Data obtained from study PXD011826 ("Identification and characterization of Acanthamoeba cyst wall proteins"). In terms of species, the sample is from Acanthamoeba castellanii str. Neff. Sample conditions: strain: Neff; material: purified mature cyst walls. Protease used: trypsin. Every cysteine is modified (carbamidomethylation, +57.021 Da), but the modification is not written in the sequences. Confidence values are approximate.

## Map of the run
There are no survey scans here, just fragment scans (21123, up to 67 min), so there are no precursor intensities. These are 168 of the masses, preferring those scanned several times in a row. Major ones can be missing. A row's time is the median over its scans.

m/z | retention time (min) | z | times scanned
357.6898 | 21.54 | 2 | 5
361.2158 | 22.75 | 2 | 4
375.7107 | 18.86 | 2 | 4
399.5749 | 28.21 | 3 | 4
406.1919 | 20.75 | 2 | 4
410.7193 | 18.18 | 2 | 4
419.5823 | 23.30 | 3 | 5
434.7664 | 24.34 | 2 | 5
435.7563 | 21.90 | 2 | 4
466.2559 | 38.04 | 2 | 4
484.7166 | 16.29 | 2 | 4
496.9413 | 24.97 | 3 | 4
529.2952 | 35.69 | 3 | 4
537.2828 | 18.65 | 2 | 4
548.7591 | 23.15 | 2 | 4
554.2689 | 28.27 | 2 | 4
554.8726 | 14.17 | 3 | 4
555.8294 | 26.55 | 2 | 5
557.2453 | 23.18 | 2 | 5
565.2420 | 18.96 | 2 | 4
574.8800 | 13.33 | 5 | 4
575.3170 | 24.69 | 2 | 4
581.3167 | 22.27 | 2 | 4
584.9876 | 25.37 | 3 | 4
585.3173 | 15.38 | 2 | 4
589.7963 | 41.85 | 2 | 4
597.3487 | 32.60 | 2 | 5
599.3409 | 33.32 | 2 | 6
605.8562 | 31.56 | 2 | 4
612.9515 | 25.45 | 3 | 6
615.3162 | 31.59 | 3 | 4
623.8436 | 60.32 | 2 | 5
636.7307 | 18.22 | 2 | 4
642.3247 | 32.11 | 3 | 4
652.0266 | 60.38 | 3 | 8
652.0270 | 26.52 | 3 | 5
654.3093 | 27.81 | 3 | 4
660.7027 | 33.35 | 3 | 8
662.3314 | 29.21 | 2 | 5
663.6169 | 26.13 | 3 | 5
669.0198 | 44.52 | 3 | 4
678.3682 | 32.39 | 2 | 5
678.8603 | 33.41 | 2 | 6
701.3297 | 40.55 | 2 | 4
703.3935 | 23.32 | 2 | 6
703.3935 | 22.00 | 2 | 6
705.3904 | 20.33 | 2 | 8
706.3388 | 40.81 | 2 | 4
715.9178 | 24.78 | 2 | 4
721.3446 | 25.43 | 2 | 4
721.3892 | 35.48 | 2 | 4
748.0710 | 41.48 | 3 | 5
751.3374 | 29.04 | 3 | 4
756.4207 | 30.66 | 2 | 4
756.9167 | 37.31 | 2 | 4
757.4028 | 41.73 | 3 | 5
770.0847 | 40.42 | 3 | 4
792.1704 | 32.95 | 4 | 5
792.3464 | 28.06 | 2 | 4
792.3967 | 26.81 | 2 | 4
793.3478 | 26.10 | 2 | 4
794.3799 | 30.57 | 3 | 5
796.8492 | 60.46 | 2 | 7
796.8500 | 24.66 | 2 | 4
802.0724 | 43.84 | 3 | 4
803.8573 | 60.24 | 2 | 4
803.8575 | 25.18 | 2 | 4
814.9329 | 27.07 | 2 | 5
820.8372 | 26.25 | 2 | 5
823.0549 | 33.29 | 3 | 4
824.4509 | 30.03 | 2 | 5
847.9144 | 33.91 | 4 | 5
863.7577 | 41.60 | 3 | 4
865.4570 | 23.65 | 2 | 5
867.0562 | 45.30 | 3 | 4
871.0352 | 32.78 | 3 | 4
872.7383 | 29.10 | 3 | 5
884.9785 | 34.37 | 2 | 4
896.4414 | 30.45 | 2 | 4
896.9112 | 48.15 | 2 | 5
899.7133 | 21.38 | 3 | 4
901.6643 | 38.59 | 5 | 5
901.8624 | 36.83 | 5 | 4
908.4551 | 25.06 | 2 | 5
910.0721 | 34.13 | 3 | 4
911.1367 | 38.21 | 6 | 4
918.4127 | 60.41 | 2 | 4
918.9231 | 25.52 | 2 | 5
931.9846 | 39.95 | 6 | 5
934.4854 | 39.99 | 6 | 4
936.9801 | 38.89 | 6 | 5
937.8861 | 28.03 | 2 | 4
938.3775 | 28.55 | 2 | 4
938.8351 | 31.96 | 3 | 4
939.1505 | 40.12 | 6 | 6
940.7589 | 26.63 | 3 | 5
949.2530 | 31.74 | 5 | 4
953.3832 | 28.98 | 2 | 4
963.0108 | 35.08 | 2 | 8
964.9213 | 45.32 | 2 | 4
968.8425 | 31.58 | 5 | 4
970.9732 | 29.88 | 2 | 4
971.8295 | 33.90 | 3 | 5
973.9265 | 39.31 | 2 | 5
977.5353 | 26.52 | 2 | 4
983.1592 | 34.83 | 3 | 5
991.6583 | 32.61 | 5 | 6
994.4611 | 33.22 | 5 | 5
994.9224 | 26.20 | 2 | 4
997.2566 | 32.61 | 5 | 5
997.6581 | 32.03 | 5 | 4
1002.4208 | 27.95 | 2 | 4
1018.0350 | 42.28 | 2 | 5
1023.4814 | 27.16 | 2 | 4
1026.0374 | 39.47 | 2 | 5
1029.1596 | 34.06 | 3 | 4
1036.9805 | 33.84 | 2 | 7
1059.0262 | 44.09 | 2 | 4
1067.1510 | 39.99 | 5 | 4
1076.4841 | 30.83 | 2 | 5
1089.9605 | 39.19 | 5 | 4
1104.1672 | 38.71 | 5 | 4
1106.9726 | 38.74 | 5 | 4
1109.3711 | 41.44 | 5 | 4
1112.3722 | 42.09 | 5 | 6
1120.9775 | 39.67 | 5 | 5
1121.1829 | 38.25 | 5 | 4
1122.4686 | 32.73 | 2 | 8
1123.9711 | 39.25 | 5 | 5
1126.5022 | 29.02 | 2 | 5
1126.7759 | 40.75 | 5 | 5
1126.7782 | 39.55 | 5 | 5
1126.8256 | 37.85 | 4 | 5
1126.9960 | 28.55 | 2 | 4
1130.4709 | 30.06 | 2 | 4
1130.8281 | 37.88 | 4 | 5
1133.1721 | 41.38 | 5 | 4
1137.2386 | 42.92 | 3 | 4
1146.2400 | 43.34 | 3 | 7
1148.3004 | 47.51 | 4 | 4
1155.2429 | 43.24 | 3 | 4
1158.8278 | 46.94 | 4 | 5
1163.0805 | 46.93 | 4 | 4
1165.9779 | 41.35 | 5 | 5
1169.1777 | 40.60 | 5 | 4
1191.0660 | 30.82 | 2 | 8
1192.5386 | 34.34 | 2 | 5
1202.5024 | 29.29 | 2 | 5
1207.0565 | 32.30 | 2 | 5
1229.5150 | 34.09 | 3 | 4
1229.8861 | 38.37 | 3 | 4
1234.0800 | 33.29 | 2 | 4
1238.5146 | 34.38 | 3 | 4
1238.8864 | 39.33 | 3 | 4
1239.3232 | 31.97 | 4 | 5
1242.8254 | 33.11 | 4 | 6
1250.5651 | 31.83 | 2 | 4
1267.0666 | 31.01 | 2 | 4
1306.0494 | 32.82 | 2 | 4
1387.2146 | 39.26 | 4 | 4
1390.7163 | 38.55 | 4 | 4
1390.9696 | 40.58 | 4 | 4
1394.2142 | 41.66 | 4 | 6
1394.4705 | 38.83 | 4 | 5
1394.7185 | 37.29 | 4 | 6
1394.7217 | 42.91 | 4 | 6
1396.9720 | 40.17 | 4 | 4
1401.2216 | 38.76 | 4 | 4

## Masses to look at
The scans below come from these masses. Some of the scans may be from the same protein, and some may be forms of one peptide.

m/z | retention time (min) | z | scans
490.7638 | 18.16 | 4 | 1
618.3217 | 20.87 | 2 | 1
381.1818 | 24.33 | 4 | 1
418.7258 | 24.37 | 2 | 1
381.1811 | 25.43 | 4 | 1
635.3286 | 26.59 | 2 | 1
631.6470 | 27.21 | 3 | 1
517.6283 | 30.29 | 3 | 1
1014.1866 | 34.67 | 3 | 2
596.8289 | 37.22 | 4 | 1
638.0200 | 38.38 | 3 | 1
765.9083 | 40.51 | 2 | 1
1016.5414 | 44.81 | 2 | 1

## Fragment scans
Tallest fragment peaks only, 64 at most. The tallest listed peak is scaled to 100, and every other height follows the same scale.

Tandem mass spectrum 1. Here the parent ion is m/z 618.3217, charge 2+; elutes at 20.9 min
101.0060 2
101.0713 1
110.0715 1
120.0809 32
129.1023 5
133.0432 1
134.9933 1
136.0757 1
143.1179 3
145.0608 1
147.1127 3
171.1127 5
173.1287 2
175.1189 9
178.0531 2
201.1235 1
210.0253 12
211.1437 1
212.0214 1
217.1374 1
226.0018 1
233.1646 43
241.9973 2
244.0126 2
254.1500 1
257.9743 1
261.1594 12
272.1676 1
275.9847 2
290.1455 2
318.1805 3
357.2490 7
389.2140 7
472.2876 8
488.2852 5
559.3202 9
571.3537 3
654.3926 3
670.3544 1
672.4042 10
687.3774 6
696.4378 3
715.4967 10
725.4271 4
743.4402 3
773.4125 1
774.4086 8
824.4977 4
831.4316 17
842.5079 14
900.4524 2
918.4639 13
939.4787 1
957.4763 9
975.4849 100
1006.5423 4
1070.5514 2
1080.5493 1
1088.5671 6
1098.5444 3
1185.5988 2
Peak assignments: 175.1189 = y1+ | 290.1455 = y2+ | 389.2140 = y3+ | 488.2852 = y4+ | 559.3202 = y5+ | 687.3774 = y6+ | 774.4086 = y7+ | 831.4316 = y8+ | 918.4639 = y9+ | 975.4849 = y10+ | 1088.5671 = y11+ | 261.1594 = b2+ | 318.1805 = b3+ | 670.3544 = y6-NH3+ | 900.4524 = y9-H2O+ | 957.4763 = y10-H2O+ | 1070.5514 = y11-H2O+ | 233.1646 = a2+ | 143.1179 = LG-CO internal | 145.0608 = GS internal | 171.1127 = LG internal | 101.0713 = immonium Q | 120.0809 = immonium F
Best candidate: FLGSGSQAVVDR
Confidence in the match: 99%
Runners-up: none

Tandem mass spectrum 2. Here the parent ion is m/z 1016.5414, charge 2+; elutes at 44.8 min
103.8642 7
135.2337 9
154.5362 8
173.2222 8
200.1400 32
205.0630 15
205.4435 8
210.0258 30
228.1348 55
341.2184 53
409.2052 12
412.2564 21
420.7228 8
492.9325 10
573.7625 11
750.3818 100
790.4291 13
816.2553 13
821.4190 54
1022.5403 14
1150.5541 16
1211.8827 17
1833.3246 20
Peak assignments: 409.2052 = y3+ | 750.3818 = y6+ | 821.4190 = y7+ | 228.1348 = b2+ | 341.2184 = b3+ | 412.2564 = b4+ | 200.1400 = a2+
Best candidate: NLIAIDEIESLAPIMDFK
Confidence in the match: 90%
Runners-up: none

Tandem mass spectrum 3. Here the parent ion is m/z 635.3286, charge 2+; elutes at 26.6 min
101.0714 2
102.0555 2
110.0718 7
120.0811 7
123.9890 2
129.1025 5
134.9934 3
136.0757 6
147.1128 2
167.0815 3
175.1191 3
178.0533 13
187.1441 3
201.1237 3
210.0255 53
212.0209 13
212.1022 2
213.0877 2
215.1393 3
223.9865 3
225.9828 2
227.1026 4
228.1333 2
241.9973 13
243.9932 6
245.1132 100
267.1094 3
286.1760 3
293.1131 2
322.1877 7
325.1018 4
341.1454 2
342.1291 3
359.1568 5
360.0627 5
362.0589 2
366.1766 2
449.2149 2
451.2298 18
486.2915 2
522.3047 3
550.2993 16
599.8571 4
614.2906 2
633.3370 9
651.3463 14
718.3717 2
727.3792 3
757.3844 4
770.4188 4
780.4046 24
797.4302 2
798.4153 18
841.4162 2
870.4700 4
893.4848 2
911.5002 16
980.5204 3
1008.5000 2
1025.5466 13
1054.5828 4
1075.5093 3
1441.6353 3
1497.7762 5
Peak assignments: 245.1132 = y2+ | 359.1568 = y3+ | 322.1877 = b3+ | 451.2298 = b4+ | 550.2993 = b5+ | 651.3463 = b6+ | 798.4153 = b7+ | 911.5002 = b8+ | 1025.5466 = b9+ | 227.1026 = y2-H2O+ | 341.1454 = y3-H2O+ | 342.1291 = y3-NH3+ | 633.3370 = b6-H2O+ | 780.4046 = b7-H2O+ | 893.4848 = b8-H2O+ | 522.3047 = a5+ | 770.4188 = a7+ | 201.1237 = VT internal | 212.1022 = NP internal | 228.1333 = IN internal | 267.1094 = HE internal | 366.1766 = HEV internal | 102.0555 = immonium E | 110.0718 = immonium H | 120.0811 = immonium F
Best candidate: ALHEVTFINPE
Confidence in the match: 99%
Runners-up: none

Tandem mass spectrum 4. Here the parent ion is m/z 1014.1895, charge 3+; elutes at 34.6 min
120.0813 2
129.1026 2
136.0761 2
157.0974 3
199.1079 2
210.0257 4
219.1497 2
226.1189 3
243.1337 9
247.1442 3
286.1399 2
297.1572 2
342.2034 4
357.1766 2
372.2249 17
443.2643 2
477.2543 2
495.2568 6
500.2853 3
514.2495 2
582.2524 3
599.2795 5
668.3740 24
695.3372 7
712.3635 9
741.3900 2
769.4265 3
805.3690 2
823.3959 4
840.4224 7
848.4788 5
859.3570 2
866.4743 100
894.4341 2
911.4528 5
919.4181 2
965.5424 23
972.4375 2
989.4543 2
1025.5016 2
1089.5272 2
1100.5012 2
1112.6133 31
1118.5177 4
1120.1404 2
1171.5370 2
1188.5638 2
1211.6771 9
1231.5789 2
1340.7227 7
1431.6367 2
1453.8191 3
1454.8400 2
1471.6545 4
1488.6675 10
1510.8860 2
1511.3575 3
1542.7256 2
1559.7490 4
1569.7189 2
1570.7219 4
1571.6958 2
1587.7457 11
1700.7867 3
Peak assignments: 372.2249 = y3+ | 443.2643 = y4+ | 500.2853 = y5+ | 668.3740 = y7+ | 769.4265 = y8+ | 866.4743 = y9+ | 965.5424 = y10+ | 1112.6133 = y11+ | 1211.6771 = y12+ | 1340.7227 = y13+ | 1453.8191 = y14+ | 157.0974 = b2+ | 286.1399 = b3+ | 357.1766 = b4+ | 599.2795 = b6+ | 712.3635 = b7+ | 840.4224 = b8+ | 911.4528 = b9+ | 1025.5016 = b10+ | 1188.5638 = b11+ | 1431.6367 = b13+ | 1488.6675 = b14+ | 1587.7457 = b15+ | 582.2524 = b6-NH3+ | 695.3372 = b7-NH3+ | 823.3959 = b8-NH3+ | 894.4341 = b9-NH3+ | 1171.5370 = b11-NH3+ | 1471.6545 = b14-NH3+ | 1569.7189 = b15-H2O+ | 1570.7219 = b15-NH3+ | 129.1026 = a2+ | 1559.7490 = a15+ | 199.1079 = PT internal | 219.1497 = VF-CO internal | 226.1189 = PQ internal | 243.1337 = LE internal | 247.1442 = VF internal | 297.1572 = APQ internal | 342.2034 = VLE internal | 495.2568 = PTPAGA internal | 120.0813 = immonium F | 136.0761 = immonium Y
Best candidate: GVEANQIQANYQDGVLEVFVPTPAGAPQK
Confidence in the match: 75%
Runners-up: none of these 25%

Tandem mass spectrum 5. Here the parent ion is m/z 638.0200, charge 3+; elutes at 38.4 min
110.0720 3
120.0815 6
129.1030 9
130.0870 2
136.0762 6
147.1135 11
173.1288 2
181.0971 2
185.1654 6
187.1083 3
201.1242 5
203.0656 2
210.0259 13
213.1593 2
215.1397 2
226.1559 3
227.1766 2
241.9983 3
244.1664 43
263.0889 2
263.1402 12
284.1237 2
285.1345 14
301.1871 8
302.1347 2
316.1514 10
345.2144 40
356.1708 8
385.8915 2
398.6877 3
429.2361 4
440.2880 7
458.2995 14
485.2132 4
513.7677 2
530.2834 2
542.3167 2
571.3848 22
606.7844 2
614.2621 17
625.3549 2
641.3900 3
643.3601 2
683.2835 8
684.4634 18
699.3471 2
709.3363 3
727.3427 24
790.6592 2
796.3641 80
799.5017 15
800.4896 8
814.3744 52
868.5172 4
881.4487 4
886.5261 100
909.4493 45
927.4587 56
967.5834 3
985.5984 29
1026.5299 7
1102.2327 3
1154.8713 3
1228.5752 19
Peak assignments: 147.1135 = y1+ | 244.1664 = y2+ | 345.2144 = y3+ | 458.2995 = y4+ | 571.3848 = y5+ | 684.4634 = y6+ | 799.5017 = y7+ | 886.5261 = y8+ | 985.5984 = y9+ | 285.1345 = b2+ | 356.1708 = b3+ | 485.2132 = b4+ | 614.2621 = b5+ | 727.3427 = b6+ | 814.3744 = b7+ | 927.4587 = b8+ | 1026.5299 = b9+ | 513.7677 = b9++ | 1228.5752 = b11+ | 129.1030 = y1-H2O+ | 130.0870 = y1-NH3+ | 226.1559 = y2-H2O+ | 440.2880 = y4-H2O+ | 868.5172 = y8-H2O+ | 967.5834 = y9-H2O+ | 641.3900 = y12-NH3++ | 709.3363 = b6-H2O+ | 796.3641 = b7-H2O+ | 398.6877 = b7-H2O++ | 909.4493 = b8-H2O+ | 699.3471 = a6+ | 173.1288 = LS-CO internal | 185.1654 = LV-CO internal | 187.1083 = VS internal | 201.1242 = LS internal | 203.0656 = SD internal | 213.1593 = LV internal | 215.1397 = LT internal | 227.1766 = LL internal | 284.1237 = VSD-H2O internal | 302.1347 = VSD internal | 316.1514 = SDL internal | 429.2361 = SDLL internal | 110.0720 = immonium H | 120.0815 = immonium F
Best candidate: FHAEELSLVSDLLLTPK
Confidence in the match: 99%
Runners-up: none

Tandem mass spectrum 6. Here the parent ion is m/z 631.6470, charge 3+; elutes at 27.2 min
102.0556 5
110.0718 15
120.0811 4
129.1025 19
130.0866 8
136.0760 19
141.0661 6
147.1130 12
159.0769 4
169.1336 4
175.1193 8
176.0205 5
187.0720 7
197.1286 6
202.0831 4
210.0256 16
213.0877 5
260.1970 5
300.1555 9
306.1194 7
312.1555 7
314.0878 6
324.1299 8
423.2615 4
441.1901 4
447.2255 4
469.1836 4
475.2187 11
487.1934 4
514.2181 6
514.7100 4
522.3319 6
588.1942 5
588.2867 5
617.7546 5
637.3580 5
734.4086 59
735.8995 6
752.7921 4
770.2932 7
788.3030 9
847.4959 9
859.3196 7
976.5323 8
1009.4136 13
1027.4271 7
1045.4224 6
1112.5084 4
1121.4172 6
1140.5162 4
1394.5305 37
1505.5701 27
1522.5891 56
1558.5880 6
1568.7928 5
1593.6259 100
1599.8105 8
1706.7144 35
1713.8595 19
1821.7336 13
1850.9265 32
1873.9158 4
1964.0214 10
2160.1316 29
Peak assignments: 147.1130 = y1+ | 260.1970 = y2+ | 423.2615 = y3+ | 522.3319 = y4+ | 637.3580 = y5+ | 734.4086 = y6+ | 847.4959 = y7+ | 976.5323 = y8+ | 1568.7928 = y12+ | 187.0720 = b2+ | 324.1299 = b3+ | 487.1934 = b4+ | 788.3030 = b6+ | 1045.4224 = b8+ | 129.1025 = y1-H2O+ | 130.0866 = y1-NH3+ | 306.1194 = b3-H2O+ | 469.1836 = b4-H2O+ | 770.2932 = b6-H2O+ | 1027.4271 = b8-H2O+ | 514.2181 = b8-H2O++ | 514.7100 = b8-NH3++ | 1140.5162 = b9-H2O+ | 102.0556 = a1+ | 159.0769 = a2+ | 312.1555 = PDV internal | 475.2187 = PDVY internal | 110.0718 = immonium H | 136.0760 = immonium Y
Best candidate: EGHYWDKELPDVYIK as its M+1 isotope
Confidence in the match: 99%
Runners-up: none

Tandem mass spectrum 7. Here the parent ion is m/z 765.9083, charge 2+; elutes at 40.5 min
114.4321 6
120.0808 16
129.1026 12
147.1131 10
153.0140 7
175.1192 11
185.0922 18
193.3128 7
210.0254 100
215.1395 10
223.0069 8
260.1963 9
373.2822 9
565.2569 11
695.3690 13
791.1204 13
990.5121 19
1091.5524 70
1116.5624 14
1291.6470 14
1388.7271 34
Peak assignments: 147.1131 = y1+ | 260.1963 = y2+ | 373.2822 = y3+ | 990.5121 = y8+ | 1091.5524 = y9+ | 1388.7271 = y12+ | 129.1026 = y1-H2O+
Best candidate: AAPSLTDIEEMLLK
Confidence in the match: 90%
Runners-up: none

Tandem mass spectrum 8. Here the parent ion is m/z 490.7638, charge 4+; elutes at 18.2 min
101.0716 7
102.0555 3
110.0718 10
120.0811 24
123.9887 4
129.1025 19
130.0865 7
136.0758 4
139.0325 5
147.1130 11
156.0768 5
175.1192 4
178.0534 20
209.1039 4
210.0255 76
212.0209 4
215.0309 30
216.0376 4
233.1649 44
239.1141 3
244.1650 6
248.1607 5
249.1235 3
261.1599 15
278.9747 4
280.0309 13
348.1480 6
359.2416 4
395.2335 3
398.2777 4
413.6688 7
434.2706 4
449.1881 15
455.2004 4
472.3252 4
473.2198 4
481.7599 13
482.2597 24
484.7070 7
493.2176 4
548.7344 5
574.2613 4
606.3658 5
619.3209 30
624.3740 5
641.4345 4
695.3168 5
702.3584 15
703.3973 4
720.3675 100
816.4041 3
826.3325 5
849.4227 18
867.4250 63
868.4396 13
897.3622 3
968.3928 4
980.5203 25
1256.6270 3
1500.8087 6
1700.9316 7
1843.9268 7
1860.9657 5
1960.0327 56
Peak assignments: 175.1192 = y1+ | 359.2416 = y3+ | 472.3252 = y4+ | 1500.8087 = y13+ | 1700.9316 = y15+ | 1860.9657 = y16+ | 1843.9268 = y16-NH3+ | 980.5203 = precursor++ | 1960.0327 = precursor+ | 101.0716 = immonium Q | 110.0718 = immonium H
Best candidate: VCSIADRHHAQNVILAR
Confidence in the match: 80%
Runners-up: none of these 20%

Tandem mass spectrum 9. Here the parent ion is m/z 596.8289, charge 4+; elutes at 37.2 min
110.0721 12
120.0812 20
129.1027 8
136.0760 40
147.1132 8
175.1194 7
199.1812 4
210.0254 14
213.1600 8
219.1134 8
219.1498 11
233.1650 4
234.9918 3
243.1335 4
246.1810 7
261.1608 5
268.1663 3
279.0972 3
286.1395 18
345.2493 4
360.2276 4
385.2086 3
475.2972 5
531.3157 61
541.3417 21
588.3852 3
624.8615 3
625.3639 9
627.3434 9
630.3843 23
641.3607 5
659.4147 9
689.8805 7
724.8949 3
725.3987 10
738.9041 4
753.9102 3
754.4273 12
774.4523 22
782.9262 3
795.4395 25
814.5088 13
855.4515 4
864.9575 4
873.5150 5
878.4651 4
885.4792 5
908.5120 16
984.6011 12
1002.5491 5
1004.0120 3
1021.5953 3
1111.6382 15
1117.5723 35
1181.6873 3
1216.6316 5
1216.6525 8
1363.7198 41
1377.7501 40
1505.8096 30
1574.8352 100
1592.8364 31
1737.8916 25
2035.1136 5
Peak assignments: no ion series assigned
Best candidate: unassigned

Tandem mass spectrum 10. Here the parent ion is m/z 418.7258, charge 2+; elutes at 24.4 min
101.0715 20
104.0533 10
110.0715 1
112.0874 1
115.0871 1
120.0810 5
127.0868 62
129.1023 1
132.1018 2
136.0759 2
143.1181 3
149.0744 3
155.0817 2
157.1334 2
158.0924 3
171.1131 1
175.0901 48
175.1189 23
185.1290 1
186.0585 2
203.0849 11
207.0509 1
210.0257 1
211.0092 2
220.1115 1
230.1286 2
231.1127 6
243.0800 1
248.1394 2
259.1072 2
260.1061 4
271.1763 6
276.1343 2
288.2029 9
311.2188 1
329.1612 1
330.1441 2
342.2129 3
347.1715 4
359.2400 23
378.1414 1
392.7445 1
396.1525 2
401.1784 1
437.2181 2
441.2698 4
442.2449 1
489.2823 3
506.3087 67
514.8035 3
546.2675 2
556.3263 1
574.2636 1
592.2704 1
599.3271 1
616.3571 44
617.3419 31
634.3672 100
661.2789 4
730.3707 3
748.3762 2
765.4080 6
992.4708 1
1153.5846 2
Peak assignments: 175.1189 = y1+ | 288.2029 = y2+ | 359.2400 = y3+ | 506.3087 = y4+ | 634.3672 = y5+ | 765.4080 = y6+ | 203.0849 = b2+ | 158.0924 = y1-NH3+ | 271.1763 = y2-NH3+ | 342.2129 = y3-NH3+ | 489.2823 = y4-NH3+ | 617.3419 = y5-NH3+ | 748.3762 = y6-NH3+ | 175.0901 = a2+ | 157.1334 = AL-CO internal | 185.1290 = AL internal | 248.1394 = QF-CO internal | 260.1061 = MQ internal | 276.1343 = QF internal | 347.1715 = QFA internal | 101.0715 = immonium Q | 104.0533 = immonium M | 112.0874 = immonium R-NH3 | 120.0810 = immonium F
Best candidate: AMQFALR
Confidence in the match: 99%
Runners-up: none

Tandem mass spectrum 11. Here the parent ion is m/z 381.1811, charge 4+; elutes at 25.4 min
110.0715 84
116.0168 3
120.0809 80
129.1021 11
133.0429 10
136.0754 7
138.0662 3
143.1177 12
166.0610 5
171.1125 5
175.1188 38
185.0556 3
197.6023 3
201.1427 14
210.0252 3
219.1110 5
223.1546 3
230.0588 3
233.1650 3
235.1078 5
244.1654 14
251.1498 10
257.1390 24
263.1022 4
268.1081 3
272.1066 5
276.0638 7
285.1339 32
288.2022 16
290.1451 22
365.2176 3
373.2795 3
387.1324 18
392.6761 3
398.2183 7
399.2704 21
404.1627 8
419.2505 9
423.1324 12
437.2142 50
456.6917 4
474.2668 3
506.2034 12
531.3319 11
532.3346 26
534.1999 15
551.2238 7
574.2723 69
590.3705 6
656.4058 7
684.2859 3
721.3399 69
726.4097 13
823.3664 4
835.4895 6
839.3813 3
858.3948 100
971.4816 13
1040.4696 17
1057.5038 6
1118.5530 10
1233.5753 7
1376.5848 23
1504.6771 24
Peak assignments: 175.1188 = y1+ | 290.1451 = y2+ | 437.2142 = y3+ | 219.1110 = y3++ | 574.2723 = y4+ | 721.3399 = y5+ | 858.3948 = y6+ | 971.4816 = y7+ | 1118.5530 = y8+ | 1233.5753 = y9+ | 404.1627 = b3+ | 551.2238 = b4+ | 1376.5848 = y10-NH3+ | 272.1066 = b2-NH3+ | 387.1324 = b3-NH3+ | 534.1999 = b4-NH3+ | 392.6761 = b6-NH3++ | 223.1546 = IH-CO internal | 235.1078 = DF-CO internal | 251.1498 = IH internal | 257.1390 = HF-CO internal | 263.1022 = DF internal | 276.0638 = CD internal | 285.1339 = HF internal | 398.2183 = FIH internal | 423.1324 = CDF internal | 110.0715 = immonium H | 120.0809 = immonium F | 133.0429 = immonium C(cam)
Best candidate: KCDFIHFHFDR
Confidence in the match: 99%
Runners-up: none

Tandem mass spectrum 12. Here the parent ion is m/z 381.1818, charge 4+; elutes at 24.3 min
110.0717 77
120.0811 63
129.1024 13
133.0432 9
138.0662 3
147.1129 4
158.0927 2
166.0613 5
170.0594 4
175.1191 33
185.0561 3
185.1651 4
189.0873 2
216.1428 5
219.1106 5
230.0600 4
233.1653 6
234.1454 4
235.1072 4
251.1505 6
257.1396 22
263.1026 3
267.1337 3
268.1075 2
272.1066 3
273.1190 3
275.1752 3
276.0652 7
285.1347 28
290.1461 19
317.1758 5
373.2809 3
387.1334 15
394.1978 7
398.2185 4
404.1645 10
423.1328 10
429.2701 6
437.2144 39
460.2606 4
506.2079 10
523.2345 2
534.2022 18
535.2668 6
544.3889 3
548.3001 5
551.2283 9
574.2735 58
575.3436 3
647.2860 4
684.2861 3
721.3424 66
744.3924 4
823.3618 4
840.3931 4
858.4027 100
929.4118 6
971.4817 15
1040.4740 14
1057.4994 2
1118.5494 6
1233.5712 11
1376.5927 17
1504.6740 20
Same precursor as scan 11. Shared peaks include that scan's y3+, y3++, y4+, y5+, y6+, y7+, y8+ and y9+.
Peak assignments: 175.1191 = y1+ | 290.1461 = y2+ | 437.2144 = y3+ | 219.1106 = y3++ | 574.2735 = y4+ | 721.3424 = y5+ | 858.4027 = y6+ | 971.4817 = y7+ | 1118.5494 = y8+ | 1233.5712 = y9+ | 404.1645 = b3+ | 551.2283 = b4+ | 158.0927 = y1-NH3+ | 273.1190 = y2-NH3+ | 840.3931 = y6-H2O+ | 1376.5927 = y10-NH3+ | 272.1066 = b2-NH3+ | 387.1334 = b3-NH3+ | 534.2022 = b4-NH3+ | 647.2860 = b5-NH3+ | 523.2345 = a4+ | 235.1072 = DF-CO internal | 251.1505 = IH internal | 257.1396 = HF-CO internal | 263.1026 = DF internal | 276.0652 = CD internal | 285.1347 = HF internal | 398.2185 = FIH internal | 423.1328 = CDF internal | 110.0717 = immonium H | 120.0811 = immonium F | 133.0432 = immonium C(cam)
Best candidate: KCDFIHFHFDR
Confidence in the match: 99%
Runners-up: none

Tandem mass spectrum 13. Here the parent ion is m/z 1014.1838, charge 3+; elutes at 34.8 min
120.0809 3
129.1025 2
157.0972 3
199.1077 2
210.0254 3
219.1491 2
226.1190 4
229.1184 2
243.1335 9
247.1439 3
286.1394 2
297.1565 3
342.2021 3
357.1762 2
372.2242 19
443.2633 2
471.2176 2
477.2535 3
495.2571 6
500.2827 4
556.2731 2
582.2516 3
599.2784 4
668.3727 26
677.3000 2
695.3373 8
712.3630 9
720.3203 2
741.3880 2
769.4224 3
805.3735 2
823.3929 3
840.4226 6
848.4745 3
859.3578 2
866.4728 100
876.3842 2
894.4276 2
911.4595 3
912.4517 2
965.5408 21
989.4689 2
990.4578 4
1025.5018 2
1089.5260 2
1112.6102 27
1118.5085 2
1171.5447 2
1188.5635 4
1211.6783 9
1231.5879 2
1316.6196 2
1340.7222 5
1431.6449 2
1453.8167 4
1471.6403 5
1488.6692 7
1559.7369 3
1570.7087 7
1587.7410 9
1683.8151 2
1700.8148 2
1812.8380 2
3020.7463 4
Peak assignments: 372.2242 = y3+ | 443.2633 = y4+ | 500.2827 = y5+ | 668.3727 = y7+ | 769.4224 = y8+ | 866.4728 = y9+ | 965.5408 = y10+ | 1112.6102 = y11+ | 1211.6783 = y12+ | 1340.7222 = y13+ | 1453.8167 = y14+ | 157.0972 = b2+ | 286.1394 = b3+ | 357.1762 = b4+ | 471.2176 = b5+ | 599.2784 = b6+ | 712.3630 = b7+ | 840.4226 = b8+ | 911.4595 = b9+ | 1025.5018 = b10+ | 1188.5635 = b11+ | 1316.6196 = b12+ | 1431.6449 = b13+ | 1488.6692 = b14+ | 1587.7410 = b15+ | 1700.8148 = b16+ | 582.2516 = b6-NH3+ | 695.3373 = b7-NH3+ | 823.3929 = b8-NH3+ | 894.4276 = b9-NH3+ | 1171.5447 = b11-NH3+ | 1471.6403 = b14-NH3+ | 1570.7087 = b15-NH3+ | 1812.8380 = b17-NH3+ | 129.1025 = a2+ | 1559.7369 = a15+ | 199.1077 = PT internal | 219.1491 = VF-CO internal | 226.1190 = PQ internal | 229.1184 = VE internal | 243.1335 = LE internal | 247.1439 = VF internal | 297.1565 = APQ internal | 342.2021 = VLE internal | 495.2571 = PTPAGA internal | 120.0809 = immonium F
Best candidate: GVEANQIQANYQDGVLEVFVPTPAGAPQK
Confidence in the match: 75%
Runners-up: none of these 25%

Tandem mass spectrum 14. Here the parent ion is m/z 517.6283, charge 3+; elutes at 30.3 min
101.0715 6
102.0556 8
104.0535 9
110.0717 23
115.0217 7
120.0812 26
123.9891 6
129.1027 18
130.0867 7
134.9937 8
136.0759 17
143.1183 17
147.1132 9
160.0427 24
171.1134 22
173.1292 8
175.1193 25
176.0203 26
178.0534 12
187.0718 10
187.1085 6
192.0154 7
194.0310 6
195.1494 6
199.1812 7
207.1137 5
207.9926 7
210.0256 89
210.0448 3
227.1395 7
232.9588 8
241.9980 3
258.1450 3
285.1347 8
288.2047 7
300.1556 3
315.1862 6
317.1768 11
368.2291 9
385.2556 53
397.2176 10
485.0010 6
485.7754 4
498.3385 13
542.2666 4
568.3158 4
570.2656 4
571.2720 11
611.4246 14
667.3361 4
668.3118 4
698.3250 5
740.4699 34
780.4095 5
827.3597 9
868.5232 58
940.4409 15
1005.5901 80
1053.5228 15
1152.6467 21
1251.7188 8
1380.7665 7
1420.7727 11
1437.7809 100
Peak assignments: 175.1193 = y1+ | 288.2047 = y2+ | 385.2556 = y3+ | 498.3385 = y4+ | 611.4246 = y5+ | 740.4699 = y6+ | 868.5232 = y7+ | 1005.5901 = y8+ | 1152.6467 = y9+ | 1251.7188 = y10+ | 1380.7665 = y11+ | 1437.7809 = y12+ | 171.1134 = b2+ | 300.1556 = b3+ | 940.4409 = b8+ | 1053.5228 = b9+ | 368.2291 = y3-NH3+ | 568.3158 = y9-NH3++ | 1420.7727 = y12-NH3+ | 143.1183 = a2+ | 187.0718 = GE internal | 285.1347 = FH internal | 101.0715 = immonium Q | 102.0556 = immonium E | 110.0717 = immonium H | 120.0812 = immonium F
Best candidate: LGEVFHQELIPLR
Confidence in the match: 99%
Runners-up: none

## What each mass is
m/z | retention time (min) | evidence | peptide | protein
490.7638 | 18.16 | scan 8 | VCSIADRHHAQNVILAR (uncertain) | Cyst specific protein CSP 21, putative (L8GIC2), if the peptide is right
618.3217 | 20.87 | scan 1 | FLGSGSQAVVDR | Cyst specific protein CSP 21, putative (L8GIC2)
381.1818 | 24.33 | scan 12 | KCDFIHFHFDR | Cyst specific protein CSP 21, putative (L8GIC2)
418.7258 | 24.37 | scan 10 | AMQFALR | Cyst specific protein CSP 21, putative (L8GIC2)
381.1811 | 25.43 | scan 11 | KCDFIHFHFDR | Cyst specific protein CSP 21, putative (L8GIC2)
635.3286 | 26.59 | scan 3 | ALHEVTFINPE | Survival factor 1 (L8GLM9)
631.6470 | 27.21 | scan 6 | EGHYWDKELPDVYIK as its M+1 isotope | Cyst specific protein CSP 21, putative (L8GIC2)
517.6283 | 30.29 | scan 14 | LGEVFHQELIPLR | Splicing factor 3b subunit 3, putative (L8GLR0)
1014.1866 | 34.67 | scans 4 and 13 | GVEANQIQANYQDGVLEVFVPTPAGAPQK (uncertain) | -
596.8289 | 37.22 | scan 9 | unassigned | -
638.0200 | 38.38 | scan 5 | FHAEELSLVSDLLLTPK | Survival factor 1 (L8GLM9)
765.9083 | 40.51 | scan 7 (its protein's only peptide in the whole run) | AAPSLTDIEEMLLK | DnaJ domain containing protein (L8HK24) (rests on one peptide)
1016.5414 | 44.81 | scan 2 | NLIAIDEIESLAPIMDFK | Splicing factor 3b subunit 3, putative (L8GLR0)

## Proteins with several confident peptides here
- Scans 1, 6, 10, 11 and 12: 4 peptides of Cyst specific protein CSP 21, putative (ACA1_399800, L8GIC2). These scans cover residues 34-40, 74-88, 99-109 and 145-156 of its 173 residues. Scan 8 may belong here too.
- Scans 2 and 14: 2 peptides of Splicing factor 3b subunit 3, putative (ACA1_038280, L8GLR0). These scans cover residues 387-404 and 755-767 of its 1227 residues.
- Scans 3 and 5: 2 peptides of Survival factor 1 (ACA1_097720, L8GLM9). These scans cover residues 214-230 and 352-362 of its 362 residues.